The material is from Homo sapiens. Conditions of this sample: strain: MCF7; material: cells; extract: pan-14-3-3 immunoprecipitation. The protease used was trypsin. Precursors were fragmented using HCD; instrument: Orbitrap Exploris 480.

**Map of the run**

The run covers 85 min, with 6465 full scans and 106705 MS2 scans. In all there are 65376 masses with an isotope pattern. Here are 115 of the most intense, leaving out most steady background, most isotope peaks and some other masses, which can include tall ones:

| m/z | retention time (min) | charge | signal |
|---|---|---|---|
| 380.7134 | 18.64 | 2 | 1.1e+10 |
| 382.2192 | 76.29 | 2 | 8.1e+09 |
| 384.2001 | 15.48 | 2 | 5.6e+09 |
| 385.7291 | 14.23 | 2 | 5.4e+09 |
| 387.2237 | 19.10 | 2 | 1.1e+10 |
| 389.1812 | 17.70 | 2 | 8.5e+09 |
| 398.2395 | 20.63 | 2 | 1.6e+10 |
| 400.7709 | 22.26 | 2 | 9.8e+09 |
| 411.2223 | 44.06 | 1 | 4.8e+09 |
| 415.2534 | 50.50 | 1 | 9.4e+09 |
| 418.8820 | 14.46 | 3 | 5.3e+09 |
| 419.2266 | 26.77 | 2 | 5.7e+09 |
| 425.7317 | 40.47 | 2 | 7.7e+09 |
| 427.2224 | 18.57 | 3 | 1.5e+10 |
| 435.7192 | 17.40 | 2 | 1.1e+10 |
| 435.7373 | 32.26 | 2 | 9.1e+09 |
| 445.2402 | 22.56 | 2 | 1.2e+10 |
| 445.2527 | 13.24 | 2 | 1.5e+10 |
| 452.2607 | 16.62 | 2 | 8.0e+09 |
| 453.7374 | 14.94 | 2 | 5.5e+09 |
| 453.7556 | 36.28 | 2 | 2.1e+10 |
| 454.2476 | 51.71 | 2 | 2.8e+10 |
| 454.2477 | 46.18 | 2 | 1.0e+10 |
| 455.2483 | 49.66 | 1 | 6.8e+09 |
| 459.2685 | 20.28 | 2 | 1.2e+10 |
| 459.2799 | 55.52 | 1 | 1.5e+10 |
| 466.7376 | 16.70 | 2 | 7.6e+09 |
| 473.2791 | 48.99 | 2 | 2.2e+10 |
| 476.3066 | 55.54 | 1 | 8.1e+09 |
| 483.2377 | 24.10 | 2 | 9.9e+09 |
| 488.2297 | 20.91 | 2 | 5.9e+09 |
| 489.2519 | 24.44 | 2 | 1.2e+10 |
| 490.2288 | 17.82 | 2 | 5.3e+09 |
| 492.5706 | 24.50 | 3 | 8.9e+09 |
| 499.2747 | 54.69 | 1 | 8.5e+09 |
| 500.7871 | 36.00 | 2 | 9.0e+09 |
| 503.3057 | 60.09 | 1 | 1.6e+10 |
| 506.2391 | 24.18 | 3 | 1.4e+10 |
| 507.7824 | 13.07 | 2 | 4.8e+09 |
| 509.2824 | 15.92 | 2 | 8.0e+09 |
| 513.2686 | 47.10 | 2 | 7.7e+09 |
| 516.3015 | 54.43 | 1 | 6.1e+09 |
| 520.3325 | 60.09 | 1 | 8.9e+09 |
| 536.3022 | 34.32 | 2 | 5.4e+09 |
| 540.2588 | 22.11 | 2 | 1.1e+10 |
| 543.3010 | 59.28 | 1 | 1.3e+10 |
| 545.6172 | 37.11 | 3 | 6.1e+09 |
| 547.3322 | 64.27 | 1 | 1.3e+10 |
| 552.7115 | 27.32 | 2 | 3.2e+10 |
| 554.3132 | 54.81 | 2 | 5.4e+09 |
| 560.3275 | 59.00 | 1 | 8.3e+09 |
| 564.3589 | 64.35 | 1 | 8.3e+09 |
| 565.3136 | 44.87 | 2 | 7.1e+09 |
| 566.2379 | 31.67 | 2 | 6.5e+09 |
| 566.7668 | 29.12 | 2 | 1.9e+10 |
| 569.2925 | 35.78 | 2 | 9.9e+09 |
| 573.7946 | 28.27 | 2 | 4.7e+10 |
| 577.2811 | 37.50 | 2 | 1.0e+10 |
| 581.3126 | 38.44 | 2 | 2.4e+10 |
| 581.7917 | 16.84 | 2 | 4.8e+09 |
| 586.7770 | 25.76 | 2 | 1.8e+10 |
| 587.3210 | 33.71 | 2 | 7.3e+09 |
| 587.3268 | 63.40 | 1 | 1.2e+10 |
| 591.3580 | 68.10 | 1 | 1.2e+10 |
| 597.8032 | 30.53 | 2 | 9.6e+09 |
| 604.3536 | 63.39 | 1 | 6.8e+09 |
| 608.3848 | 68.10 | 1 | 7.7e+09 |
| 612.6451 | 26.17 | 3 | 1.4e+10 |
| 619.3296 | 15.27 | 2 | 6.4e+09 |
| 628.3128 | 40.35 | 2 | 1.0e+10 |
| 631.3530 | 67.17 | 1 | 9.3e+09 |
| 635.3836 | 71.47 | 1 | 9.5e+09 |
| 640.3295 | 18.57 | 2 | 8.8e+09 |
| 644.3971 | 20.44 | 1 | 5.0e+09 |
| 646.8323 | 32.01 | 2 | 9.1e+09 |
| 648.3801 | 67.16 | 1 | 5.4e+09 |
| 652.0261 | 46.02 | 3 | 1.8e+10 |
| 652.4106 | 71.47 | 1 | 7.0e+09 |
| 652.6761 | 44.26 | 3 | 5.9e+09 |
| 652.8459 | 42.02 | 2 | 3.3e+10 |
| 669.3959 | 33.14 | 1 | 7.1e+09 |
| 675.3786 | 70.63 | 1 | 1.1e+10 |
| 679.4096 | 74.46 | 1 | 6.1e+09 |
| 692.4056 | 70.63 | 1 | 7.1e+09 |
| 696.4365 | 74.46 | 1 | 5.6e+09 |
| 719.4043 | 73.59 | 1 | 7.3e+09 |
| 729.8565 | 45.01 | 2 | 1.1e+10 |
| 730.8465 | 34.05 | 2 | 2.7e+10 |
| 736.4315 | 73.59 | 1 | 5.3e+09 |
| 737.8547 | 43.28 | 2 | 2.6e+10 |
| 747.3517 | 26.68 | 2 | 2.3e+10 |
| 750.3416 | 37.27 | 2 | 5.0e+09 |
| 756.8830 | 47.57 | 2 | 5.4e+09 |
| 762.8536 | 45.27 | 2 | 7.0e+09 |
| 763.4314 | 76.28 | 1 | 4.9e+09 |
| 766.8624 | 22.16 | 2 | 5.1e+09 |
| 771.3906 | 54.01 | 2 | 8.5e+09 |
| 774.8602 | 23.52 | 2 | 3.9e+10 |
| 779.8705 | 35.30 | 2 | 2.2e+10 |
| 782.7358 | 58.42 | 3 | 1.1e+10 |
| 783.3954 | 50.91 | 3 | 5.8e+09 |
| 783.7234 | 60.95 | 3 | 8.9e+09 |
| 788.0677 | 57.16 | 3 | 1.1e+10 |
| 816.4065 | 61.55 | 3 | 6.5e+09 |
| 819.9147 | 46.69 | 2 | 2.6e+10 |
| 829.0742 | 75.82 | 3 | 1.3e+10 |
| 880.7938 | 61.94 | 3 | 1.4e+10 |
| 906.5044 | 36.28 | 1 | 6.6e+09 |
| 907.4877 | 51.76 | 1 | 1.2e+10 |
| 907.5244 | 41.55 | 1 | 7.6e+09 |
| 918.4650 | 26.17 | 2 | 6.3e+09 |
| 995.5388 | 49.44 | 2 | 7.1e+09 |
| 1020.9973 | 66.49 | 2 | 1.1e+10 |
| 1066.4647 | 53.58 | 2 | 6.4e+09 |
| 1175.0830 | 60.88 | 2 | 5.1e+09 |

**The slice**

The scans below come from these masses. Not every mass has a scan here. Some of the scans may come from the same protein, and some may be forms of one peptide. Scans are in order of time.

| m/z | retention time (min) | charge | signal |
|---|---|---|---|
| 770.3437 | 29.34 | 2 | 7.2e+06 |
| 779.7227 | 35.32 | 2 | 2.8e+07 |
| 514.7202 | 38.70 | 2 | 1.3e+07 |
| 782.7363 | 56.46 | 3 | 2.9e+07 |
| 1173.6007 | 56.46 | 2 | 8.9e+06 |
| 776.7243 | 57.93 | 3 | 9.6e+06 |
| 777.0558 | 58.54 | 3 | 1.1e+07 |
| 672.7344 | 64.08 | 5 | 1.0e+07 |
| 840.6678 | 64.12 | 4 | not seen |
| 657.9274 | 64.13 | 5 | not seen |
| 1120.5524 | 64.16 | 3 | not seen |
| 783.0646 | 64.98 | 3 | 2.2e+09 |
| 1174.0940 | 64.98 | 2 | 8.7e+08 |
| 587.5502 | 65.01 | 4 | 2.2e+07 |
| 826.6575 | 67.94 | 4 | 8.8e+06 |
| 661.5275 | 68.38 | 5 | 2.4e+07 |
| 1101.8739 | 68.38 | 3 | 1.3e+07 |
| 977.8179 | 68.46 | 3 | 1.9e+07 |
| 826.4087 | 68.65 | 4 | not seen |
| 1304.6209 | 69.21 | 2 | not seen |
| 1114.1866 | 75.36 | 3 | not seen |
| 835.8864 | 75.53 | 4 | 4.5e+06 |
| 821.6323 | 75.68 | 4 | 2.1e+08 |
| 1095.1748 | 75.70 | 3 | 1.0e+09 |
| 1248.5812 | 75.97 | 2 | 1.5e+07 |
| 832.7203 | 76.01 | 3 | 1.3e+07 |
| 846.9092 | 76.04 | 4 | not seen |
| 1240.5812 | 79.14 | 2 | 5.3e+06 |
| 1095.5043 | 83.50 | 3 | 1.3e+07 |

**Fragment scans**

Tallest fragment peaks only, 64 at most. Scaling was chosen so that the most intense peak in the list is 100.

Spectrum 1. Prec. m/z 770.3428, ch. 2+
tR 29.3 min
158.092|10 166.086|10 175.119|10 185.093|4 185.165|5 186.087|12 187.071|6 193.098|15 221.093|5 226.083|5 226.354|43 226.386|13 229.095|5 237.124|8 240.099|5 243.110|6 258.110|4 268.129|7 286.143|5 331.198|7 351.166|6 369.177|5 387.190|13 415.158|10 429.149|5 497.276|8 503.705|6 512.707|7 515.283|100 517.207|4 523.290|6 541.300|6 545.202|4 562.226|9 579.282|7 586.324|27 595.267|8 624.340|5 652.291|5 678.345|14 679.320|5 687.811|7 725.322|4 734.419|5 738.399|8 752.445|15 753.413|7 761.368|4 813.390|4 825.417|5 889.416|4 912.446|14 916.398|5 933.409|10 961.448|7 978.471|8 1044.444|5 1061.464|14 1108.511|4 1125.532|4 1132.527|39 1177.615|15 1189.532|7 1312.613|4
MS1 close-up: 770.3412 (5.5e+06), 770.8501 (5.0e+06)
Proposed peptide: ADNNFNKEQQNAF (99%)
From: Immunoglobulin G-binding protein A (spa, P38507, Staphylococcus aureus), a common contaminant
Matched peaks: 166.086 -> y1, 187.071 -> b2, 237.124 -> y2, 351.166 -> y3, 415.158 -> b4, 545.202 -> b5-NH3, 562.226 -> b5, 595.267 -> b10++, 652.291 -> b11++, 687.811 -> b12++, 933.409 -> b8, 961.448 -> y8-NH3, 978.471 -> y8, 1044.444 -> b9-NH3, 1061.464 -> b9, 1108.511 -> y9-NH3, 1125.532 -> y9, 1189.532 -> b10

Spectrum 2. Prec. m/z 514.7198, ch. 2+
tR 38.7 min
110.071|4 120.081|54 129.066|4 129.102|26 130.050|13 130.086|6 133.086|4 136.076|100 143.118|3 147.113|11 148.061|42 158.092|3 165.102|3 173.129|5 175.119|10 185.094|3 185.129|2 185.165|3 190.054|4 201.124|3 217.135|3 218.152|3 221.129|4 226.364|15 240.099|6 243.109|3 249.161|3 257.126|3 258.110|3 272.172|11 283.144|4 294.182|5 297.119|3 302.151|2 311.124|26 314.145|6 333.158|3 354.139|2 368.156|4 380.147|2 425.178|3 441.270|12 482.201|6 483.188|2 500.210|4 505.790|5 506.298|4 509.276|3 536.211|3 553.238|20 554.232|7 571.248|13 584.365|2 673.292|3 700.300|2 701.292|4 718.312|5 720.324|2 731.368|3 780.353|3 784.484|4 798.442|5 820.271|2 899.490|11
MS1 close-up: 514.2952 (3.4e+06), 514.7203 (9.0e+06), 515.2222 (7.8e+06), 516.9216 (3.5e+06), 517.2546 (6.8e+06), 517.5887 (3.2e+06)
Proposed peptide: EQQNAFYE (95%)
From: Immunoglobulin G-binding protein A (spa, P38507, Staphylococcus aureus), a common contaminant
Matched peaks: 120.081 -> imm F, 130.050 -> y1-H2O, 136.076 -> imm Y, 148.061 -> y1, 240.099 -> b2-H2O, 243.109 -> int QN, 257.126 -> int QQ, 258.110 -> b2, 311.124 -> y2, 314.145 -> int QNA, 333.158 -> int NAF, 368.156 -> b3-H2O, 482.201 -> b4-H2O, 483.188 -> b4-NH3, 500.210 -> b4, 553.238 -> b5-H2O, 571.248 -> b5, 700.300 -> b6-H2O, 701.292 -> b6-NH3, 718.312 -> b6

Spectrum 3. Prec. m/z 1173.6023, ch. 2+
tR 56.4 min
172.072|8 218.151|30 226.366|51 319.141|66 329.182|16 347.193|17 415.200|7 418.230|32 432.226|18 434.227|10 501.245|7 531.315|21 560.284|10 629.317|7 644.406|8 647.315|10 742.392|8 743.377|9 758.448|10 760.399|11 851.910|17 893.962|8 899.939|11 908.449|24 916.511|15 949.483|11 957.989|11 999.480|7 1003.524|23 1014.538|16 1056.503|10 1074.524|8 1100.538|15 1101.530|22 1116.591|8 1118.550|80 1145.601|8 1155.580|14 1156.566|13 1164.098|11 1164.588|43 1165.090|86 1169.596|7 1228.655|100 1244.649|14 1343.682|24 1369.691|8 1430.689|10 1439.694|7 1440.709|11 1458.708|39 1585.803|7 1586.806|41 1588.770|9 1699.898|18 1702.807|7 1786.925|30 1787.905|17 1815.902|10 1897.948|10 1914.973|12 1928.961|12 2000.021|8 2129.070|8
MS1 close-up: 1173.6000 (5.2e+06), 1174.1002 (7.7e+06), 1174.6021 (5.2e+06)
Proposed peptide: NGFIQSLKDDPSQSANLLAEAK (99%)
From: Immunoglobulin G-binding protein A (spa, P38507, Staphylococcus aureus), a common contaminant
Matched peaks: 172.072 -> b2, 218.151 -> y2, 319.141 -> b3, 329.182 -> y3-H2O, 347.193 -> y3, 415.200 -> b4-NH3, 418.230 -> y4, 432.226 -> b4, 531.315 -> y5, 560.284 -> b5, 644.406 -> y6, 647.315 -> b6, 742.392 -> b7-H2O, 743.377 -> b7-NH3, 758.448 -> y7, 760.399 -> b7, 851.910 -> b16++, 893.962 -> y17++, 899.939 -> b17-NH3++, 908.449 -> b17++, 916.511 -> y9, 949.483 -> y18-NH3++, 957.989 -> y18++, 1003.524 -> b9, 1014.538 -> y19++, 1100.538 -> b21++, 1101.530 -> b10-NH3, 1116.591 -> y21++, 1118.550 -> b10, 1164.588 -> precursor-H2O++, 1165.090 -> precursor-NH3++, 1228.655 -> y12, 1343.682 -> y13, 1430.689 -> b13, 1440.709 -> y14-H2O, 1458.708 -> y14, 1586.806 -> y15, 1588.770 -> b15, 1699.898 -> y16, 1702.807 -> b16, 1786.925 -> y17, 1787.905 -> a17, 1815.902 -> b17, 1897.948 -> y18-NH3, 1914.973 -> y18, 1928.961 -> b18, 2000.021 -> b19, 2129.070 -> b20

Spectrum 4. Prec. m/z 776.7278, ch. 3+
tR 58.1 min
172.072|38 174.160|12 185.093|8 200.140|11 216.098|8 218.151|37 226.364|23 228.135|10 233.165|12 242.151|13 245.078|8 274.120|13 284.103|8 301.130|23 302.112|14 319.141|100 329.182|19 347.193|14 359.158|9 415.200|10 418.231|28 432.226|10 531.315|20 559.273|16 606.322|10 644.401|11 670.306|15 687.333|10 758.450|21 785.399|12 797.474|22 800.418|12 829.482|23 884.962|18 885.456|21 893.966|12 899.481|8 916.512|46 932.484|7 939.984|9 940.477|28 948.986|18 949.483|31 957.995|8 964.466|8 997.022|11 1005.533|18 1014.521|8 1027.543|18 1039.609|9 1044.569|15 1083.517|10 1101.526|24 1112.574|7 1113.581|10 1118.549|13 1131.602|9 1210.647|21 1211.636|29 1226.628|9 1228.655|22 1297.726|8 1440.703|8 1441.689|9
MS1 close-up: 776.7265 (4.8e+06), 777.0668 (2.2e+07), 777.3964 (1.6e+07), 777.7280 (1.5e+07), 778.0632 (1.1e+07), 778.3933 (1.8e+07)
Proposed peptide: unassigned

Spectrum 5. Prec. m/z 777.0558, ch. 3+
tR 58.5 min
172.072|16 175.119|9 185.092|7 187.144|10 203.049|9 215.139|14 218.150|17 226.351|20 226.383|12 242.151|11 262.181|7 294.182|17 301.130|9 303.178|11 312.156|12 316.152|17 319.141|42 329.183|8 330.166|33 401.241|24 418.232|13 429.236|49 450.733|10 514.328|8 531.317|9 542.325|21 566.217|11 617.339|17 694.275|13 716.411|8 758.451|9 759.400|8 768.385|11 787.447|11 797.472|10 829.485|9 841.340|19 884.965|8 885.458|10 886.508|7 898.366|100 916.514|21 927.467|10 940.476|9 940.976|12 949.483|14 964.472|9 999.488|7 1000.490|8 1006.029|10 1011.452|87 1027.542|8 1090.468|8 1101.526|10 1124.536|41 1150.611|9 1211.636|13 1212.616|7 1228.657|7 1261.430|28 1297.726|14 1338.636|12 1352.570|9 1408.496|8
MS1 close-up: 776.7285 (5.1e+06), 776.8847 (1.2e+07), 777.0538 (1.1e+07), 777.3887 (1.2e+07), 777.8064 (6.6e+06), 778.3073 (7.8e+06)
Proposed peptide: NGFIQSLKDDPSQ[-17.0265]SANLLAEAK (25%); else NGFIQ[-17.0265]SLKDDPSQSANLLAEAK (5%)
From: Immunoglobulin G-binding protein A (spa, P38507, Staphylococcus aureus), a common contaminant, if the peptide is right
Matched peaks under the best match: 172.072 -> b2, 218.150 -> y2, 301.130 -> b3-H2O, 319.141 -> b3, 329.183 -> y3-H2O, 330.166 -> y3-NH3, 418.232 -> y4, 531.317 -> y5, 758.451 -> y7, 829.485 -> y8, 885.458 -> y17++, 916.514 -> y9, 940.476 -> y18-H2O++, 940.976 -> y18-NH3++, 949.483 -> y18++, 1006.029 -> y19++, 1027.542 -> y10, 1101.526 -> b10-NH3, 1211.636 -> y12

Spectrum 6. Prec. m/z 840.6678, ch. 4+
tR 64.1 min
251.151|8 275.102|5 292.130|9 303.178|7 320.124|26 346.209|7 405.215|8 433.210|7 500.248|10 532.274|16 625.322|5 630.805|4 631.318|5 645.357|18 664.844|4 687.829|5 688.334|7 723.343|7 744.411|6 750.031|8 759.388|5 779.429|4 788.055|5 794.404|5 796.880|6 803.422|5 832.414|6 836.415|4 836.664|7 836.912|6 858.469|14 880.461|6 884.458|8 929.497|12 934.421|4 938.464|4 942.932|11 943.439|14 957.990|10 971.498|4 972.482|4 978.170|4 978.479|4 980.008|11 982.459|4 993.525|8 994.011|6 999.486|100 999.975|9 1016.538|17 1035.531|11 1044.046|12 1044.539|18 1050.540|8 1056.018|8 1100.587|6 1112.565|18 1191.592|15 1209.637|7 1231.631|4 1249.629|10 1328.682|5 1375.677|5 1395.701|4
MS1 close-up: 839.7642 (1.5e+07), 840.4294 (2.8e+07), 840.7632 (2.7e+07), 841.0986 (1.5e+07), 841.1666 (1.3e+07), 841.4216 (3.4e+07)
Proposed peptide: ADNKFNK[+57.0215]EQQNAFYEILHLPNLNEEQR (15%); else ADNK[+57.0215]FNKEQQNAFYEILHLPNLNEEQR (15%)
From: Immunoglobulin G-binding protein A (spa, P38507, Staphylococcus aureus), a common contaminant, if the peptide is right
Matched peaks under the best match: 251.151 -> int LH, 303.178 -> y2, 500.248 -> y8++, 625.322 -> y10++, 630.805 -> b10++, 687.829 -> b11++, 688.334 -> b11++ isotope, 723.343 -> b12++, 750.031 -> b18+++, 794.404 -> y13-NH3++, 796.880 -> b13++, 836.415 -> precursor-NH3++++, 836.664 -> precursor-NH3++++ isotope, 836.912 -> precursor-NH3++++ 2nd isotope, 884.458 -> y14++, 934.421 -> b15-NH3++, 942.932 -> b15++, 943.439 -> b15++ isotope, 957.990 -> y15++, 982.459 -> y8-NH3, 999.486 -> y8, 1050.540 -> y17++, 1056.018 -> b17++, 1112.565 -> y9, 1231.631 -> y10-H2O, 1249.629 -> y10

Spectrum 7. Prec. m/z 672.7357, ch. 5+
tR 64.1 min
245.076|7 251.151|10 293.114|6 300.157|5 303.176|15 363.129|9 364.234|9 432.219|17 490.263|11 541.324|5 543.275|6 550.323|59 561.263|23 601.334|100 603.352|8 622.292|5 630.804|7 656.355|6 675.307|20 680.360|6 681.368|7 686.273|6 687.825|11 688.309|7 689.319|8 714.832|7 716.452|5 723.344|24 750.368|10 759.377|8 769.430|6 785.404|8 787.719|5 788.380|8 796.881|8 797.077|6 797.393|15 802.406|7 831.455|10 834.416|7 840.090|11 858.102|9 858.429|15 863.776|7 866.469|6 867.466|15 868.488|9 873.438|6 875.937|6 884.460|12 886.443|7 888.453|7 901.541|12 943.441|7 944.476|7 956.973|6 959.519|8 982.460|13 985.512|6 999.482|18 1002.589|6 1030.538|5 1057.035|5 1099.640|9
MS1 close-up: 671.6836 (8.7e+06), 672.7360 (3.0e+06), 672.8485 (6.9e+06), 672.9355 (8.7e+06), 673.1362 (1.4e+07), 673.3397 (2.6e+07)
Proposed peptide: ADNK[+57.0215]FNKEQQNAFYEILHLPNLNEEQR (10%); else ADNKFNK[+57.0215]EQQNAFYEILHLPNLNEEQR (10%); else [+57.0215]-ADNKFNKEQQNAFYEILHLPNLNEEQR (10%)
From: Immunoglobulin G-binding protein A (spa, P38507, Staphylococcus aureus), a common contaminant, if the peptide is right
Matched peaks under the best match: 303.176 -> y2, 364.234 -> int ILH, 432.219 -> y3, 561.263 -> y4, 622.292 -> b10-NH3++, 630.804 -> b10++, 675.307 -> y5, 687.825 -> b11++, 714.832 -> b12-NH3++, 723.344 -> b12++, 787.719 -> b19+++, 788.380 -> y6, 796.881 -> b13++, 858.102 -> b21+++, 858.429 -> b21+++ isotope, 875.937 -> y14-NH3++, 884.460 -> y14++, 982.460 -> y8-NH3, 999.482 -> y8

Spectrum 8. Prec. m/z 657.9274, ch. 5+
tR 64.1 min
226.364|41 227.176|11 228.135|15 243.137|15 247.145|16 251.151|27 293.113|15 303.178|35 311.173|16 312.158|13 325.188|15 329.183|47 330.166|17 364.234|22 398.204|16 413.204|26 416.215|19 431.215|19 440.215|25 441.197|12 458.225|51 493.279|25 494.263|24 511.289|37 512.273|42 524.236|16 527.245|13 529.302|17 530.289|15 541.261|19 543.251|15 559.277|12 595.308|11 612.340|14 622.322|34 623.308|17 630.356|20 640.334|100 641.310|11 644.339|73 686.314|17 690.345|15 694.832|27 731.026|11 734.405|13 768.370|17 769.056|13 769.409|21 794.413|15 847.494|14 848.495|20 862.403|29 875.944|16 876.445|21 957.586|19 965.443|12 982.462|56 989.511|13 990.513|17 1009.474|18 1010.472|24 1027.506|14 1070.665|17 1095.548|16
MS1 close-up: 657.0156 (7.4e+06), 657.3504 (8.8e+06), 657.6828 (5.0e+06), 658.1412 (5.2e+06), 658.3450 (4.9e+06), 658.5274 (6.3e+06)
Proposed peptide: ADNKFNKEQQNAFYEILHLPNLN[-17.0265]EEQR (20%); else ADNKFNKEQQNAFYEILHLPN[-17.0265]LNEEQR (20%)
From: Immunoglobulin G-binding protein A (spa, P38507, Staphylococcus aureus), a common contaminant, if the peptide is right
Matched peaks under the best match: 303.178 -> y2, 543.251 -> y4-H2O, 686.314 -> b12-NH3++, 694.832 -> b12++, 731.026 -> b18+++, 768.370 -> b13++, 794.413 -> y13++, 875.944 -> y14++, 876.445 -> y14++ isotope, 965.443 -> y8-NH3, 982.462 -> y8, 1027.506 -> b17++, 1095.548 -> y9

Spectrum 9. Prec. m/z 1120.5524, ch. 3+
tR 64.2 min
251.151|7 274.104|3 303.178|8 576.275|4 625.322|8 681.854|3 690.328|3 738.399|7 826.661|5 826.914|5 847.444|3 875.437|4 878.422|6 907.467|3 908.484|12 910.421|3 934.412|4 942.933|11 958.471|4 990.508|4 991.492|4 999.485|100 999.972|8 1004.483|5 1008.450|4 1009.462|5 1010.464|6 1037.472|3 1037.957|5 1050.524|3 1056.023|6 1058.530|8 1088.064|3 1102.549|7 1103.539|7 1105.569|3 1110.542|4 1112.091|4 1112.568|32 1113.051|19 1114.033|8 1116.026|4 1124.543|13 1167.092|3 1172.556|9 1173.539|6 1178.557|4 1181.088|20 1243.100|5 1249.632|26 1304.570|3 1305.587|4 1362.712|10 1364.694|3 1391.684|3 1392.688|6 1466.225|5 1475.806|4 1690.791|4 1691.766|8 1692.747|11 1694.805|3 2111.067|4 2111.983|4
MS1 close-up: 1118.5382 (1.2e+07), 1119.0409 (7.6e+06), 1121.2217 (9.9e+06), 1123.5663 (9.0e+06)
Proposed peptide: ADNKFNK[+57.0215]EQQNAFYEILHLPNLNEEQR (90%)
From: Immunoglobulin G-binding protein A (spa, P38507, Staphylococcus aureus), a common contaminant
Matched peaks: 251.151 -> int LH, 303.178 -> y2, 576.275 -> b5, 625.322 -> y10++, 681.854 -> y11++, 690.328 -> b6, 738.399 -> y12++, 847.444 -> a7, 875.437 -> b7, 878.422 -> b14++, 934.412 -> b15-NH3++, 942.933 -> b15++, 999.485 -> y8, 1004.483 -> b8, 1050.524 -> y17++, 1056.023 -> b17++, 1058.530 -> y25+++, 1105.569 -> y18-H2O++, 1112.568 -> y9, 1116.026 -> b18-NH3++, 1124.543 -> b18++, 1172.556 -> b19-NH3++, 1181.088 -> b19++, 1243.100 -> y20++, 1249.632 -> y10, 1362.712 -> y11, 1391.684 -> b23-NH3++, 1392.688 -> y22++, 1466.225 -> y23++, 1475.806 -> y12

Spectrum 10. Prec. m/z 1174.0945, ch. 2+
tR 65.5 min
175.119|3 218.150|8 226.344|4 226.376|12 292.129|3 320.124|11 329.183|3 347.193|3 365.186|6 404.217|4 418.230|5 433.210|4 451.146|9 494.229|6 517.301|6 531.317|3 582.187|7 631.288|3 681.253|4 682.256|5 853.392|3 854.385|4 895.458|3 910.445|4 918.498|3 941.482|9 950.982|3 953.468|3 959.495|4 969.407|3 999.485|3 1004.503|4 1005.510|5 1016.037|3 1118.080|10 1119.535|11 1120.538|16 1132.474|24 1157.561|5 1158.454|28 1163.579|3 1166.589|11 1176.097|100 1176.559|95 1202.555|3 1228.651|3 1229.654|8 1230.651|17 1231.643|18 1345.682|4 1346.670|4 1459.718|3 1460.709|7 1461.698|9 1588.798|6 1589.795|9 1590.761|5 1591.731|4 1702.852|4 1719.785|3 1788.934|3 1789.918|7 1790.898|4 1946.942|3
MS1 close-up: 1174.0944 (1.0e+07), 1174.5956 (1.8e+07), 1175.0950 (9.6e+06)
Relative to scan 3, the neutral mass is about 0.98 Da heavier. Recurring here: scan 3's y2, y3, y4, y5 and y12. Moved by the same mass: scan 3's b3 to 320.124, b4 to 433.210, b9 to 1004.503, b10 to 1119.535.
Proposed peptide: N[+0.9840]GFIQSLKDDPSQSANLLAEAK (85%)
From: Immunoglobulin G-binding protein A (spa, P38507, Staphylococcus aureus), a common contaminant
Matched peaks: 218.150 -> y2, 292.129 -> a3, 320.124 -> b3, 329.183 -> y3-H2O, 347.193 -> y3, 418.230 -> y4, 433.210 -> b4, 531.317 -> y5, 1004.503 -> b9, 1005.510 -> b9 isotope, 1119.535 -> b10, 1228.651 -> y12

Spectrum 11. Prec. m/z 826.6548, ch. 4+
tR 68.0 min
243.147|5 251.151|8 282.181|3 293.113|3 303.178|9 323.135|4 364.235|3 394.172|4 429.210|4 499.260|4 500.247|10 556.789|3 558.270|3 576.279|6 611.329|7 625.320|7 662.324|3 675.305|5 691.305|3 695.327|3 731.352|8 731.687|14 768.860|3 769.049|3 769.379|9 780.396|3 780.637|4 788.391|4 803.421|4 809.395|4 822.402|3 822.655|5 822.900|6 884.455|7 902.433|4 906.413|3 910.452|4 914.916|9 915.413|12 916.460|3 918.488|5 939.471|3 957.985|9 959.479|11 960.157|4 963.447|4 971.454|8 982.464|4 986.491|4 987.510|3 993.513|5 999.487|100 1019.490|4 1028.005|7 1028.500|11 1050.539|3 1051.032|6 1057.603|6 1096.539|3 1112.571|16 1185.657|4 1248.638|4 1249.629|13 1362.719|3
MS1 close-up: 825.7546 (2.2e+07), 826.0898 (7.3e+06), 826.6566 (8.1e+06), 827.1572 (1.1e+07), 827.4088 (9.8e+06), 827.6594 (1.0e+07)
Against scan 9, this peptide measures about 56.05 Da lighter. The peaks in common include that scan's b5, y2, y8, y9, y10, y10++, y11 and y17++. Moved by the same mass, divided by the ion's charge: that scan's b15++ to 914.916, b17++ to 1028.005.
Proposed peptide: ADNKFN[+0.9840]KEQQNAFYEILHLPNLNEEQR (80%); else ADNKFNKEQQN[+0.9840]AFYEILHLPNLNEEQR (10%)
From: Immunoglobulin G-binding protein A (spa, P38507, Staphylococcus aureus), a common contaminant
Matched peaks under the best match: 243.147 -> int NK, 251.151 -> int LH, 293.113 -> int YE, 303.178 -> y2, 364.235 -> int ILH, 429.210 -> b4, 500.247 -> y8++, 556.789 -> y9++, 558.270 -> b5-H2O, 576.279 -> b5, 625.320 -> y10++, 675.305 -> y5, 691.305 -> b6, 695.327 -> b12++, 731.352 -> b18+++, 731.687 -> b18+++ isotope, 768.860 -> b13++, 769.049 -> b19+++, 788.391 -> y6, 822.402 -> precursor-NH3++++, 822.655 -> precursor-NH3++++ isotope, 822.900 -> precursor-NH3++++ 2nd isotope, 884.455 -> y14++, 902.433 -> y7, 914.916 -> b15++, 915.413 -> b15++ isotope, 957.985 -> y15++, 971.454 -> b16++, 982.464 -> y8-NH3, 993.513 -> y16++, 999.487 -> y8, 1019.490 -> b17-NH3++, 1028.005 -> b17++, 1028.500 -> b17++ isotope, 1050.539 -> y17++, 1051.032 -> y17++ isotope, 1112.571 -> y9, 1249.629 -> y10, 1362.719 -> y11

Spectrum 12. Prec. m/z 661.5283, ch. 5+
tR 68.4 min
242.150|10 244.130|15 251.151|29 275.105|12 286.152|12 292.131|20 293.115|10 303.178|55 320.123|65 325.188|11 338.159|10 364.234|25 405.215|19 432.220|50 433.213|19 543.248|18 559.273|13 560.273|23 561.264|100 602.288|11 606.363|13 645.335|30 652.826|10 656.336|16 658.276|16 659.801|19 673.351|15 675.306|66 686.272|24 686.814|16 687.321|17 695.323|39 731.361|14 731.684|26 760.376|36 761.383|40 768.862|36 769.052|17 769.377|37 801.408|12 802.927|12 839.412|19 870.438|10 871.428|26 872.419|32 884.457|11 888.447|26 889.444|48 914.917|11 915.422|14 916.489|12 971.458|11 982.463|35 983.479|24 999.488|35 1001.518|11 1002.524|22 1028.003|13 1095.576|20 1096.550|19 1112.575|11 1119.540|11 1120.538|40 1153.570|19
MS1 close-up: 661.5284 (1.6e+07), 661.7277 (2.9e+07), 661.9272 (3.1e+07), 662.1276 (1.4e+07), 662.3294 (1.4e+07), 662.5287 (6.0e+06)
Proposed peptide: ADNKFNKEQQN[+0.9840]AFYEILHLPNLNEEQR (45%); else ADN[+0.9840]KFNKEQQNAFYEILHLPNLNEEQR (20%); else ADNKFN[+0.9840]KEQQNAFYEILHLPNLNEEQR (20%); else ADNKFNKEQQ[+0.9840]NAFYEILHLPNLNEEQR (5%)
From: Immunoglobulin G-binding protein A (spa, P38507, Staphylococcus aureus), a common contaminant
Matched peaks under the best match: 251.151 -> int LH, 275.105 -> int YE-H2O, 286.152 -> y2-NH3, 293.115 -> int YE, 303.178 -> y2, 325.188 -> int LPN, 338.159 -> y5++, 364.234 -> int ILH, 432.220 -> y3, 543.248 -> y4-H2O, 561.264 -> y4, 602.288 -> b10++, 658.276 -> y5-NH3, 659.801 -> b11++, 673.351 -> y11-NH3++, 675.306 -> y5, 686.814 -> b12-NH3++, 687.321 -> b12-NH3++ isotope, 695.323 -> b12++, 731.361 -> b18+++, 768.862 -> b13++, 769.052 -> b19+++, 801.408 -> b20+++, 802.927 -> y13++, 839.412 -> b21+++, 884.457 -> y14++, 914.917 -> b15++, 915.422 -> b15++ isotope, 971.458 -> b16++, 982.463 -> y8-NH3, 999.488 -> y8, 1028.003 -> b17++, 1112.575 -> y9

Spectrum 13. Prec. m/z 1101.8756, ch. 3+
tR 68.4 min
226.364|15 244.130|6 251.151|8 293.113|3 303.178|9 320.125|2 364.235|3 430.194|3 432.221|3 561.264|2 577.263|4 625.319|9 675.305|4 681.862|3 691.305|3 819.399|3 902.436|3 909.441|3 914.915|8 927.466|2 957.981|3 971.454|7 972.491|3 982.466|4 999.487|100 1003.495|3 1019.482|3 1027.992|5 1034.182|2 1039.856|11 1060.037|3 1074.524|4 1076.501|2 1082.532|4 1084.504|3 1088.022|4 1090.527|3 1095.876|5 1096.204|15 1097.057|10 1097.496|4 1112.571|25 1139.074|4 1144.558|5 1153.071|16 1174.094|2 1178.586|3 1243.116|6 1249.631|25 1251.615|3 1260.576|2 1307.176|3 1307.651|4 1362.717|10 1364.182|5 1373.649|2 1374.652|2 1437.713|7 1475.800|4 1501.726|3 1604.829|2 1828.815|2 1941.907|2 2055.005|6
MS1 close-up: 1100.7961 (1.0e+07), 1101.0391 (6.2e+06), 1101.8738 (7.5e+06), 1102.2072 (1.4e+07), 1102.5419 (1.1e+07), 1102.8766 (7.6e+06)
Against scan 9, the neutral mass is about 56.03 Da lighter. The peaks in common include scan 9's y8, y9, y10, y10++, y11, y11++, y12 and y20++. Shifted by that mass, divided by the ion's charge: that scan's b7 to 819.399, b15++ to 914.915, b17++ to 1027.992, b19++ to 1153.071, y25+++ to 1039.856.
Proposed peptide: ADN[+0.9840]KFNKEQQNAFYEILHLPNLNEEQR (95%)
From: Immunoglobulin G-binding protein A (spa, P38507, Staphylococcus aureus), a common contaminant
Matched peaks: 244.130 -> int N[+0.9840]K, 251.151 -> int LH, 293.113 -> int YE, 303.178 -> y2, 364.235 -> int ILH, 430.194 -> b4, 432.221 -> y3, 561.264 -> y4, 577.263 -> b5, 625.319 -> y10++, 675.305 -> y5, 681.862 -> y11++, 691.305 -> b6, 819.399 -> b7, 902.436 -> y7, 914.915 -> b15++, 957.981 -> y15++, 971.454 -> b16++, 982.466 -> y8-NH3, 999.487 -> y8, 1019.482 -> b17-NH3++, 1027.992 -> b17++, 1039.856 -> y25+++, 1076.501 -> b9, 1088.022 -> b18-NH3++, 1095.876 -> precursor-H2O+++, 1096.204 -> precursor-NH3+++, 1112.571 -> y9, 1144.558 -> b19-NH3++, 1153.071 -> b19++, 1178.586 -> y19++, 1243.116 -> y20++, 1249.631 -> y10, 1362.717 -> y11, 1364.182 -> y22++, 1437.713 -> y23++, 1475.800 -> y12, 1604.829 -> y13, 1828.815 -> b15, 1941.907 -> b16, 2055.005 -> b17

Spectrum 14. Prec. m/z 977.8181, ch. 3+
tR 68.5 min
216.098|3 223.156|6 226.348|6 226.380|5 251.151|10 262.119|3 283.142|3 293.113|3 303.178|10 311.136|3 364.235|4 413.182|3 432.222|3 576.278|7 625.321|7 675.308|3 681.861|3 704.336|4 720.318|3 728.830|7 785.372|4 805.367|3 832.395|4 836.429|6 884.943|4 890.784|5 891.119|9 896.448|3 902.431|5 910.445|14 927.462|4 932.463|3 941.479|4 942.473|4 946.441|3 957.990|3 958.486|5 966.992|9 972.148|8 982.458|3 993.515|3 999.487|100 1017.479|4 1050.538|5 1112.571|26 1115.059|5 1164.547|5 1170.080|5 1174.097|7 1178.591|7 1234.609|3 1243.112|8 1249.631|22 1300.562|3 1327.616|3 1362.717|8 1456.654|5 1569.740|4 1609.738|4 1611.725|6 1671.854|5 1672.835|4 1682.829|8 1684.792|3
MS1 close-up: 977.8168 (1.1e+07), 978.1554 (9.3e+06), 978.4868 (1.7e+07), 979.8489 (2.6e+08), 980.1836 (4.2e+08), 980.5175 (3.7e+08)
Relative to scan 9, this peptide measures about 428.20 Da lighter. Recurring here: scan 9's y8, y9, y10, y10++, y11, y11++, y17++ and y20++. Moved by the same mass, divided by the ion's charge: scan 9's b6 to 262.119 (b2 here), b8 to 576.278 (b4 here), b15++ to 728.830 (b11++ here), b18++ to 910.445 (b14++ here), b19++ to 966.992 (b15++ here).
Proposed peptide: FNK[+57.0215]EQQNAFYEILHLPNLNEEQR (85%)
From: Immunoglobulin G-binding protein A (spa, P38507, Staphylococcus aureus), a common contaminant
Matched peaks: 223.156 -> int LH-CO, 251.151 -> int LH, 262.119 -> b2, 293.113 -> int YE, 303.178 -> y2, 364.235 -> int ILH, 432.222 -> y3, 576.278 -> b4, 625.321 -> y10++, 675.308 -> y5, 681.861 -> y11++, 704.336 -> b5, 720.318 -> b11-NH3++, 728.830 -> b11++, 785.372 -> b12++, 832.395 -> b6, 890.784 -> y21+++, 891.119 -> y21+++ isotope, 902.431 -> y7, 910.445 -> b14++, 946.441 -> b7, 957.990 -> y15++, 958.486 -> y15++ isotope, 966.992 -> b15++, 972.148 -> precursor-NH3+++, 982.458 -> y8-NH3, 993.515 -> y16++, 999.487 -> y8, 1017.479 -> b8, 1050.538 -> y17++, 1112.571 -> y9, 1164.547 -> b9, 1170.080 -> y19-NH3++, 1178.591 -> y19++, 1234.609 -> y20-NH3++, 1243.112 -> y20++, 1249.631 -> y10, 1327.616 -> b10, 1362.717 -> y11, 1456.654 -> b11, 1569.740 -> b12, 1682.829 -> b13

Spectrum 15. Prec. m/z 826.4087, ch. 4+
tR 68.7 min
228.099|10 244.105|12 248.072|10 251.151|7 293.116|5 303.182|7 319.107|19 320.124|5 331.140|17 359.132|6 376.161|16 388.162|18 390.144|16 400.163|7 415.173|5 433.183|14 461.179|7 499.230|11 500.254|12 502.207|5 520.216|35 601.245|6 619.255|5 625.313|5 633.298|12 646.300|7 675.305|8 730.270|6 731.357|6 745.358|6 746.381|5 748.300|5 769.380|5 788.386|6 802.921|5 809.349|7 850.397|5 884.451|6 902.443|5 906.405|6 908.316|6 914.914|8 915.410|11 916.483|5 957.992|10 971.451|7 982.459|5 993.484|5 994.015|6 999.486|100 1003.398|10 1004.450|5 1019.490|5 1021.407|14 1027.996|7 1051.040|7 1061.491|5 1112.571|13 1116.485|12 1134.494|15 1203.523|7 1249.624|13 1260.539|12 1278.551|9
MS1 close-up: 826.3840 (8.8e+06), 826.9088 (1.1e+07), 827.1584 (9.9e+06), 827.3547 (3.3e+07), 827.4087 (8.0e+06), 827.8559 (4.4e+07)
Relative to scan 9, this peptide measures about 57.03 Da lighter. The peaks in common include that scan's y2, y8, y9, y10 and y10++.
Proposed peptide: ADNKFNKEQQNAFYEILHLPNLNEEQR (90%)
From: Immunoglobulin G-binding protein A (spa, P38507, Staphylococcus aureus), a common contaminant
Matched peaks: 303.182 -> y2, 500.254 -> y8++, 625.313 -> y10++, 675.305 -> y5, 788.386 -> y6, 802.921 -> y13++, 884.451 -> y14++, 902.443 -> y7, 957.992 -> y15++, 982.459 -> y8-NH3, 999.486 -> y8, 1112.571 -> y9, 1249.624 -> y10

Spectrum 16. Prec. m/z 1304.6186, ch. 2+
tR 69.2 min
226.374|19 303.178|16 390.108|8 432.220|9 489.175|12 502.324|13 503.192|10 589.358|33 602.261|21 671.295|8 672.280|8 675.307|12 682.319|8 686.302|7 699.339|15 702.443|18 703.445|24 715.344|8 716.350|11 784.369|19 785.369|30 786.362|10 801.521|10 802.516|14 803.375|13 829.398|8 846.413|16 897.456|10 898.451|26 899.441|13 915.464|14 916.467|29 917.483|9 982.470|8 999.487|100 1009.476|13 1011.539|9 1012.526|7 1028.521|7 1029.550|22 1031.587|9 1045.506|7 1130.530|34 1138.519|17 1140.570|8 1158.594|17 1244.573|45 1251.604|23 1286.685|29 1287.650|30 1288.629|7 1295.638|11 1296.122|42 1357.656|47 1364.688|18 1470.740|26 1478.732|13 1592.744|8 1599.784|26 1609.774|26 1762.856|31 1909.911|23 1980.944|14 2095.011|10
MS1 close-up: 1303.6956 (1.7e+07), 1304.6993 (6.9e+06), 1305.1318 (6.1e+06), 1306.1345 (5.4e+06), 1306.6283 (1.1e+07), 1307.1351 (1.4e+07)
Proposed peptide: KEQQNAFYEILNMPNLNEEQR (90%)
From: Immunoglobulin G-binding protein A (spa, P38507, Staphylococcus aureus), a common contaminant
Matched peaks: 303.178 -> y2, 432.220 -> y3, 675.307 -> y5, 682.319 -> b6-NH3, 699.339 -> b6, 846.413 -> b7, 982.470 -> y8-NH3, 999.487 -> y8, 1009.476 -> b8, 1130.530 -> y9, 1138.519 -> b9, 1244.573 -> y10, 1251.604 -> b10, 1296.122 -> precursor-NH3++, 1357.656 -> y11, 1364.688 -> b11, 1470.740 -> y12, 1478.732 -> b12, 1592.744 -> b13-NH3, 1599.784 -> y13, 1609.774 -> b13, 1762.856 -> y14, 1909.911 -> y15, 1980.944 -> y16, 2095.011 -> y17

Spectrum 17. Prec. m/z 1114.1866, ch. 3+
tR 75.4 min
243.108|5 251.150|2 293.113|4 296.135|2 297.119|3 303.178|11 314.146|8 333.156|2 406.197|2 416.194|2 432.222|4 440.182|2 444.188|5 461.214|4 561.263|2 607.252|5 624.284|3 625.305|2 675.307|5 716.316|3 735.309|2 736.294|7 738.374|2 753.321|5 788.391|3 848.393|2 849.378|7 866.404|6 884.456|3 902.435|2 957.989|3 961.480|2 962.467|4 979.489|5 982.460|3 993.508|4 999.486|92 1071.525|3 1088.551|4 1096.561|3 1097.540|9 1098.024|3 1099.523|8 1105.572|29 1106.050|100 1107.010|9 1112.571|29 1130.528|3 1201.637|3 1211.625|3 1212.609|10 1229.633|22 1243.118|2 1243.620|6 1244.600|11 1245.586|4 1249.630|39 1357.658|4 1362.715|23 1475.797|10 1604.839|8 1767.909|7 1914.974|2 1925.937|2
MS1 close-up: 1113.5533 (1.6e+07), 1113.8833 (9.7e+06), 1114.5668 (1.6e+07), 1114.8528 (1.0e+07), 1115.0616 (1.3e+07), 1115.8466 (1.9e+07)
Proposed peptide: [+57.0215]-ADNNFNKEQQNAFYEILNMPNLNEEQR (30%); else ADNNFNK[+57.0215]EQQNAFYEILNMPNLNEEQR (5%)
From: Immunoglobulin G-binding protein A (spa, P38507, Staphylococcus aureus), a common contaminant, if the peptide is right
Matched peaks under the best match: 303.178 -> y2, 314.146 -> int QNA, 333.156 -> int NAF, 406.197 -> int YEI, 432.222 -> y3, 440.182 -> int FYE, 461.214 -> int QNAF, 561.263 -> y4, 675.307 -> y5, 716.316 -> b12++, 788.391 -> y6, 902.435 -> y7, 982.460 -> y8-NH3, 999.486 -> y8, 1130.528 -> y9, 1357.658 -> y11

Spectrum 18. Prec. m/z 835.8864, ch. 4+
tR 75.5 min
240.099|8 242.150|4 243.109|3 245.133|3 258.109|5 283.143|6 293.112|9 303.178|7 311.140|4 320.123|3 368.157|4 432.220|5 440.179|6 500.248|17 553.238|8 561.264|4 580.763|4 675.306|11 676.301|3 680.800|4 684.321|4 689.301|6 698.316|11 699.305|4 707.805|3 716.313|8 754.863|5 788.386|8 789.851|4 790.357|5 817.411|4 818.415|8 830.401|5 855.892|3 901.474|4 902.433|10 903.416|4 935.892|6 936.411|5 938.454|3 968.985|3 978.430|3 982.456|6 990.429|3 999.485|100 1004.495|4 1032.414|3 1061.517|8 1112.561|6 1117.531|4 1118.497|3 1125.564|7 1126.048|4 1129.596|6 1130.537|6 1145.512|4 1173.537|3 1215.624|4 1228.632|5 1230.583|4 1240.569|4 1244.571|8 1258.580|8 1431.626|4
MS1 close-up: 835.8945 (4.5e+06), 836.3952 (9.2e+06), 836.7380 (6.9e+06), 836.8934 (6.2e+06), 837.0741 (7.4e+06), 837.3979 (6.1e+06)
Proposed peptide: [+57.0215]-ADNNFNKEQQNAFYEILNMPNLNEEQR (35%); else ADNNFNK[+57.0215]EQQNAFYEILNMPNLNEEQR (25%); else ADNNFNKE[+57.0215]QQNAFYEILNMPNLNEEQR (5%)
From: Immunoglobulin G-binding protein A (spa, P38507, Staphylococcus aureus), a common contaminant, if the peptide is right
Matched peaks under the best match: 240.099 -> int EQ-H2O, 243.109 -> int QN, 258.109 -> int EQ, 283.143 -> int FY-CO, 293.112 -> int YE, 303.178 -> y2, 311.140 -> int FY, 432.220 -> y3, 440.179 -> int FYE, 500.248 -> y8++, 561.264 -> y4, 675.306 -> y5, 680.800 -> b11++, 707.805 -> b12-NH3++, 716.313 -> b12++, 788.386 -> y6, 789.851 -> b13++, 790.357 -> b13++ isotope, 902.433 -> y7, 982.456 -> y8-NH3, 990.429 -> b8, 999.485 -> y8, 1118.497 -> b9, 1130.537 -> y9, 1240.569 -> y20++, 1244.571 -> y10, 1431.626 -> b12

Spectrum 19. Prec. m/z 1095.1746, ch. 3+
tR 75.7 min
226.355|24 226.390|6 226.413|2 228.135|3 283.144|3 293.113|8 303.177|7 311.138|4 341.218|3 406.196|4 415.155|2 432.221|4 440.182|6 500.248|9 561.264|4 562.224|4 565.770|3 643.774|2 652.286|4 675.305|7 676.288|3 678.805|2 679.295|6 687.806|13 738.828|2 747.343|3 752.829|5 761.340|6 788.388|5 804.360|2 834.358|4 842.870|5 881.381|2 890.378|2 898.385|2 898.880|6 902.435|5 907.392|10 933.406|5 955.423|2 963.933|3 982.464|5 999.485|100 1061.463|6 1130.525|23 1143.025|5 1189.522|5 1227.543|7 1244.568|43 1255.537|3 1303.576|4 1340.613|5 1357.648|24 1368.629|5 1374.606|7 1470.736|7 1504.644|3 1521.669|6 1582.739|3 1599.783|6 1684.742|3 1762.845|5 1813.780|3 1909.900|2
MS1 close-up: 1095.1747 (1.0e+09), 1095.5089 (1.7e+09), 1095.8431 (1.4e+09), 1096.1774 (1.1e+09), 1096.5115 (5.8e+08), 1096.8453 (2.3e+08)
Against scan 16, the neutral mass is about 675.28 Da heavier. Shared peaks include scan 16's y8, y9, y10, y11, y12, y13, y14 and y15. Shifted by that mass: scan 16's b6 to 1374.606 (b12 here), b7 to 1521.669 (b13 here), b8 to 1684.742 (b14 here), b9 to 1813.780 (b15 here).
Proposed peptide: ADNNFNKEQQNAFYEILNMPNLNEEQR (99%)
From: Immunoglobulin G-binding protein A (spa, P38507, Staphylococcus aureus), a common contaminant
Matched peaks: 228.135 -> int LN, 283.144 -> int FY-CO, 293.113 -> int YE, 303.177 -> y2, 311.138 -> int FY, 341.218 -> int ILN, 406.196 -> int YEI, 415.155 -> b4, 432.221 -> y3, 440.182 -> int FYE, 500.248 -> y8++, 561.264 -> y4, 562.224 -> b5, 565.770 -> y9++, 643.774 -> b11-NH3++, 652.286 -> b11++, 675.305 -> y5, 678.805 -> b12-H2O++, 679.295 -> b12-NH3++, 687.806 -> b12++, 752.829 -> b13-NH3++, 761.340 -> b13++, 788.388 -> y6, 804.360 -> b7, 834.358 -> b14-NH3++, 842.870 -> b14++, 898.385 -> b15-H2O++, 898.880 -> b15-NH3++, 902.435 -> y7, 907.392 -> b15++, 933.406 -> b8, 955.423 -> b16-NH3++, 963.933 -> b16++, 982.464 -> y8-NH3, 999.485 -> y8, 1061.463 -> b9, 1130.525 -> y9, 1143.025 -> b19++, 1189.522 -> b10, 1227.543 -> y10-NH3, 1244.568 -> y10, 1303.576 -> b11, 1340.613 -> y11-NH3, 1357.648 -> y11, 1374.606 -> b12, 1470.736 -> y12, 1504.644 -> b13-NH3, 1521.669 -> b13, 1582.739 -> y13-NH3, 1599.783 -> y13, 1684.742 -> b14, 1762.845 -> y14, 1813.780 -> b15, 1909.900 -> y15

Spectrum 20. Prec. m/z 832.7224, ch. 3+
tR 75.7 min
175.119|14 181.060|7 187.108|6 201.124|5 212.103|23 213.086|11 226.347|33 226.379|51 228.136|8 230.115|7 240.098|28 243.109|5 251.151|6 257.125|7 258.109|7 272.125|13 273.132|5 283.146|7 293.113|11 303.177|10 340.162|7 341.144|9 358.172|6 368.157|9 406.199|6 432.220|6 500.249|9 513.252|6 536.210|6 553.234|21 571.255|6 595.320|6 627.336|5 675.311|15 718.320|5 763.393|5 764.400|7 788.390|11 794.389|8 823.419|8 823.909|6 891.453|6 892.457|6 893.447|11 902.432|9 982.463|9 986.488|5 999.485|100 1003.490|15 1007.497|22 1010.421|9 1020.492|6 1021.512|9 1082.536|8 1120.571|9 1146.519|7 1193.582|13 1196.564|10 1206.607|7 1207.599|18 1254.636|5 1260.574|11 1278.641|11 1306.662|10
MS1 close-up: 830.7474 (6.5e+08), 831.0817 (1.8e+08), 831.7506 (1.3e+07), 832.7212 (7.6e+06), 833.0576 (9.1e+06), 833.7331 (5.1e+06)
Relative to scan 16, this peptide measures about 112.08 Da lighter. Recurring here: scan 16's y2, y3, y5 and y8.
Proposed peptide: EQQNAFYEILNM[+15.9949]PNLNEEQR (99%)
From: Immunoglobulin G-binding protein A (spa, P38507, Staphylococcus aureus), a common contaminant
Matched peaks: 175.119 -> y1, 212.103 -> int PN, 228.136 -> int LN, 230.115 -> a2, 240.098 -> b2-H2O, 243.109 -> int QN, 257.125 -> int QQ, 258.109 -> b2, 272.125 -> y4-H2O++, 293.113 -> int YE, 303.177 -> y2, 358.172 -> a3, 368.157 -> b3-H2O, 406.199 -> int YEI, 432.220 -> y3, 500.249 -> y8++, 553.234 -> b5-H2O, 571.255 -> b5, 675.311 -> y5, 718.320 -> b6, 788.390 -> y6, 902.432 -> y7, 982.463 -> y8-NH3, 999.485 -> y8, 1010.421 -> b8, 1146.519 -> y9, 1196.564 -> y10-CH4SO, 1260.574 -> y10

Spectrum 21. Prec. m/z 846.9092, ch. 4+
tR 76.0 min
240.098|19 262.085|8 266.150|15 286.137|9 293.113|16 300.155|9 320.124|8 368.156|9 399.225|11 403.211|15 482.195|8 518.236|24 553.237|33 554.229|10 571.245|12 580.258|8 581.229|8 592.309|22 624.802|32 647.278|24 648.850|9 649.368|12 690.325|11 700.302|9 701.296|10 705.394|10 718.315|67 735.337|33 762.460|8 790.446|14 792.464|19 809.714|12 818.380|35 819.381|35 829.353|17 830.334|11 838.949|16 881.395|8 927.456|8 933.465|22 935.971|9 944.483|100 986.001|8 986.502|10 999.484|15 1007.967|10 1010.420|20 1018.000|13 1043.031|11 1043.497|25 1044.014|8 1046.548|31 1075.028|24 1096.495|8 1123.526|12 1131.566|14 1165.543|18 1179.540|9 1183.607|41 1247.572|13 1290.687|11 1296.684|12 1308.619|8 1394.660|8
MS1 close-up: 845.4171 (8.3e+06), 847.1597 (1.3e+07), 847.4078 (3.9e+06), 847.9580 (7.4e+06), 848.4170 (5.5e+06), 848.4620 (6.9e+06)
Relative to scan 20, this peptide measures about 888.46 Da heavier. Recurring here: that scan's b5, b6 and b8. Moved by the same mass, divided by the ion's charge: scan 20's y8++ to 944.483 (y16++ here).
Proposed peptide: EQQNAFYEILNM[+15.9949]PNLNEEQRN[+0.9840]GFIQSLK (70%); else EQQNAFYEILNM[+15.9949]PNLN[+0.9840]EEQRNGFIQSLK (10%)
From: Immunoglobulin G-binding protein A (spa, P38507, Staphylococcus aureus), a common contaminant, if the peptide is right
Matched peaks under the best match: 240.098 -> b2-H2O, 262.085 -> int NM[+15.9949], 293.113 -> int YE, 320.124 -> int N[+0.9840]GF, 368.156 -> b3-H2O, 482.195 -> b4-H2O, 553.237 -> b5-H2O, 554.229 -> b5-NH3, 571.245 -> b5, 690.325 -> a6, 700.302 -> b6-H2O, 701.296 -> b6-NH3, 718.315 -> b6, 792.464 -> y7, 838.949 -> y14++, 881.395 -> b7, 935.971 -> y16-NH3++, 944.483 -> y16++, 986.001 -> y17-CH4SO++, 986.502 -> y17-CH4SO++ isotope, 1010.420 -> b8, 1018.000 -> y17++, 1043.031 -> y18-CH4SO++, 1046.548 -> y9-NH3, 1075.028 -> y18++, 1123.526 -> b9, 1131.566 -> y19++

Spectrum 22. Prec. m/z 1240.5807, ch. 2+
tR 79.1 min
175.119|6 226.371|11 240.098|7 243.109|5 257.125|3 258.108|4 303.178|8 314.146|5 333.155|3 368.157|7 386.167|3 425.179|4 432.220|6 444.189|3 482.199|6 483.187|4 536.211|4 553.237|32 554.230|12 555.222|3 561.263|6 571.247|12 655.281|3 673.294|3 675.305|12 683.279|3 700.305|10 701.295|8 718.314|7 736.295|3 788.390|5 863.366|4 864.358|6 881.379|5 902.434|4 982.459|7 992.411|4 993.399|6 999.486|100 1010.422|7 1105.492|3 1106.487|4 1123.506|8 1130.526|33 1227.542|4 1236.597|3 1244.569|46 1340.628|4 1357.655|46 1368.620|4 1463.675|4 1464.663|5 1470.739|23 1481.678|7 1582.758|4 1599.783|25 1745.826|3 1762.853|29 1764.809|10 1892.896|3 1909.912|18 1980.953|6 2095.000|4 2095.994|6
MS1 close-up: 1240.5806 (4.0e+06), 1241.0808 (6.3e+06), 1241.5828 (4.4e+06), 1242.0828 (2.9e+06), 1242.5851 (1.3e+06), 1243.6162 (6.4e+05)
Compared with scan 20, this peptide measures about 16.00 Da lighter. Shared peaks include scan 20's b8, y1, y2, y3, y5, y6, y7 and y8. Moved by the same mass: that scan's y9 to 1130.526, y10 to 1244.569.
Proposed peptide: EQQNAFYEILNMPNLNEEQR (99%)
From: Immunoglobulin G-binding protein A (spa, P38507, Staphylococcus aureus), a common contaminant
Matched peaks: 175.119 -> y1, 240.098 -> b2-H2O, 243.109 -> int QN, 257.125 -> int QQ, 258.108 -> b2, 303.178 -> y2, 314.146 -> int QNA, 333.155 -> int NAF, 368.157 -> b3-H2O, 386.167 -> b3, 432.220 -> y3, 482.199 -> b4-H2O, 483.187 -> b4-NH3, 553.237 -> b5-H2O, 561.263 -> y4, 571.247 -> b5, 675.305 -> y5, 700.305 -> b6-H2O, 701.295 -> b6-NH3, 718.314 -> b6, 788.390 -> y6, 863.366 -> b7-H2O, 864.358 -> b7-NH3, 881.379 -> b7, 902.434 -> y7, 982.459 -> y8-NH3, 992.411 -> b8-H2O, 993.399 -> b8-NH3, 999.486 -> y8, 1010.422 -> b8, 1105.492 -> b9-H2O, 1106.487 -> b9-NH3, 1123.506 -> b9, 1130.526 -> y9, 1227.542 -> y10-NH3, 1236.597 -> b10, 1244.569 -> y10, 1340.628 -> y11-NH3, 1357.655 -> y11, 1463.675 -> b12-H2O, 1470.739 -> y12, 1481.678 -> b12, 1582.758 -> y13-NH3, 1599.783 -> y13, 1745.826 -> y14-NH3, 1762.853 -> y14, 1892.896 -> y15-NH3, 1909.912 -> y15, 1980.953 -> y16, 2095.000 -> y17, 2095.994 -> y17 isotope

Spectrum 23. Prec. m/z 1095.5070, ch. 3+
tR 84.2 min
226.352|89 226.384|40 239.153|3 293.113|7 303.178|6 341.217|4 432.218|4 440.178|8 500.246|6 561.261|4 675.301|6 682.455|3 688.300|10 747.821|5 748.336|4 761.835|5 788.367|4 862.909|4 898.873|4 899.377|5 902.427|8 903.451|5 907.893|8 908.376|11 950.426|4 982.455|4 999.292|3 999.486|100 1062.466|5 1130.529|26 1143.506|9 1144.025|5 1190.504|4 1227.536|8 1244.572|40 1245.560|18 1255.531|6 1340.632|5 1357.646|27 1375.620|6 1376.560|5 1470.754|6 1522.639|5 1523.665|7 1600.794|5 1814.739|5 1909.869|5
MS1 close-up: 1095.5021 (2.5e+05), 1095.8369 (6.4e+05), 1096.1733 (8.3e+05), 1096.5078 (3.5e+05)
Proposed peptide: ADNNFN[+0.9840]KEQQNAFYEILNMPNLNEEQR (30%); else ADNN[+0.9840]FNKEQQNAFYEILNMPNLNEEQR (30%); else ADN[+0.9840]NFNKEQQNAFYEILNMPNLNEEQR (25%); else ADNNFNKEQ[+0.9840]QNAFYEILNMPNLNEEQR (5%)
From: Immunoglobulin G-binding protein A (spa, P38507, Staphylococcus aureus), a common contaminant
Matched peaks under the best match: 293.113 -> int YE, 303.178 -> y2, 341.217 -> int ILN, 432.218 -> y3, 440.178 -> int FYE, 500.246 -> y8++, 561.261 -> y4, 675.301 -> y5, 688.300 -> b12++, 761.835 -> b13++, 898.873 -> b15-H2O++, 899.377 -> b15-NH3++, 902.427 -> y7, 907.893 -> b15++, 982.455 -> y8-NH3, 999.486 -> y8, 1062.466 -> b9, 1130.529 -> y9, 1143.506 -> b19++, 1190.504 -> b10, 1227.536 -> y10-NH3, 1244.572 -> y10, 1340.632 -> y11-NH3, 1357.646 -> y11, 1470.754 -> y12, 1522.639 -> b13, 1814.739 -> b15, 1909.869 -> b16-H2O

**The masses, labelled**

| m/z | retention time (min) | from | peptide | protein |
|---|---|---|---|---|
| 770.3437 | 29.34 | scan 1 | ADNNFNKEQQNAF | spa of Staphylococcus aureus, a contaminant |
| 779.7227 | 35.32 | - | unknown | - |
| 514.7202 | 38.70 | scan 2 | EQQNAFYE | spa of Staphylococcus aureus, a contaminant |
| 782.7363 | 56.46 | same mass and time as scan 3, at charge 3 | NGFIQSLKDDPSQSANLLAEAK | spa of Staphylococcus aureus, a contaminant |
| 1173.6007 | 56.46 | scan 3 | NGFIQSLKDDPSQSANLLAEAK | spa of Staphylococcus aureus, a contaminant |
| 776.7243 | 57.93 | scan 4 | unknown | - |
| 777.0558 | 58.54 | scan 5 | NGFIQSLKDDPSQ[-17.0265]SANLLAEAK (only a guess) | spa of Staphylococcus aureus, a contaminant, if the peptide is right |
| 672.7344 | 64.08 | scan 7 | ADNK[+57.0215]FNKEQQNAFYEILHLPNLNEEQR (only a guess) | spa of Staphylococcus aureus, a contaminant, if the peptide is right |
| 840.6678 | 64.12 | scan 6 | ADNKFNK[+57.0215]EQQNAFYEILHLPNLNEEQR (only a guess) | spa of Staphylococcus aureus, a contaminant, if the peptide is right |
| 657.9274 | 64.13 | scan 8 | ADNKFNKEQQNAFYEILHLPNLN[-17.0265]EEQR (only a guess) | spa of Staphylococcus aureus, a contaminant, if the peptide is right |
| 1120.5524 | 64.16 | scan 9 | ADNKFNK[+57.0215]EQQNAFYEILHLPNLNEEQR | spa of Staphylococcus aureus, a contaminant |
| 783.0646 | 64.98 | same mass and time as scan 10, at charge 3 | N[+0.9840]GFIQSLKDDPSQSANLLAEAK | spa of Staphylococcus aureus, a contaminant |
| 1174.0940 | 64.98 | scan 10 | N[+0.9840]GFIQSLKDDPSQSANLLAEAK | spa of Staphylococcus aureus, a contaminant |
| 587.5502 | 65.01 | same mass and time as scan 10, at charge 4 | N[+0.9840]GFIQSLKDDPSQSANLLAEAK | spa of Staphylococcus aureus, a contaminant |
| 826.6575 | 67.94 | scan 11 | ADNKFN[+0.9840]KEQQNAFYEILHLPNLNEEQR (site uncertain) | spa of Staphylococcus aureus, a contaminant |
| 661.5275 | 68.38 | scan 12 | ADNKFNKEQQN[+0.9840]AFYEILHLPNLNEEQR (site uncertain) | spa of Staphylococcus aureus, a contaminant |
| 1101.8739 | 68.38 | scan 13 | ADN[+0.9840]KFNKEQQNAFYEILHLPNLNEEQR | spa of Staphylococcus aureus, a contaminant |
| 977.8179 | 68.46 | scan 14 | FNK[+57.0215]EQQNAFYEILHLPNLNEEQR | spa of Staphylococcus aureus, a contaminant |
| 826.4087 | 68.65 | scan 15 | ADNKFNKEQQNAFYEILHLPNLNEEQR | spa of Staphylococcus aureus, a contaminant |
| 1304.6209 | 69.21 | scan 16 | KEQQNAFYEILNMPNLNEEQR | spa of Staphylococcus aureus, a contaminant |
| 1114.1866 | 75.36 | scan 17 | [+57.0215]-ADNNFNKEQQNAFYEILNMPNLNEEQR (only a guess) | spa of Staphylococcus aureus, a contaminant, if the peptide is right |
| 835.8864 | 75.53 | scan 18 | [+57.0215]-ADNNFNKEQQNAFYEILNMPNLNEEQR (only a guess) | spa of Staphylococcus aureus, a contaminant, if the peptide is right |
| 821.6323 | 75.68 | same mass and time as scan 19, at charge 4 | ADNNFNKEQQNAFYEILNMPNLNEEQR | spa of Staphylococcus aureus, a contaminant |
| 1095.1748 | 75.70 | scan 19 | ADNNFNKEQQNAFYEILNMPNLNEEQR | spa of Staphylococcus aureus, a contaminant |
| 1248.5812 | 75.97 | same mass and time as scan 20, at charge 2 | EQQNAFYEILNM[+15.9949]PNLNEEQR | spa of Staphylococcus aureus, a contaminant |
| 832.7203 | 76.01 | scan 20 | EQQNAFYEILNM[+15.9949]PNLNEEQR | spa of Staphylococcus aureus, a contaminant |
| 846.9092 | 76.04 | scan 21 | EQQNAFYEILNM[+15.9949]PNLNEEQRN[+0.9840]GFIQSLK (uncertain) | spa of Staphylococcus aureus, a contaminant, if the peptide is right |
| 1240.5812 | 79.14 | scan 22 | EQQNAFYEILNMPNLNEEQR | spa of Staphylococcus aureus, a contaminant |
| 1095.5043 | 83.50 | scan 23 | ADNNFN[+0.9840]KEQQNAFYEILNMPNLNEEQR (site uncertain) | spa of Staphylococcus aureus, a contaminant |

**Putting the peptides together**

- Scans 1, 2, 3, 9, 10, 11, 12, 13, 14, 15, 16, 19, 20, 22 and 23: 8 peptides of Immunoglobulin G-binding protein A (spa, P38507, Staphylococcus aureus), a common contaminant. These scans cover residues 154-202 and 212-238 of its 508 residues. Scans 5, 6, 7, 8, 17, 18 and 21 may belong here too.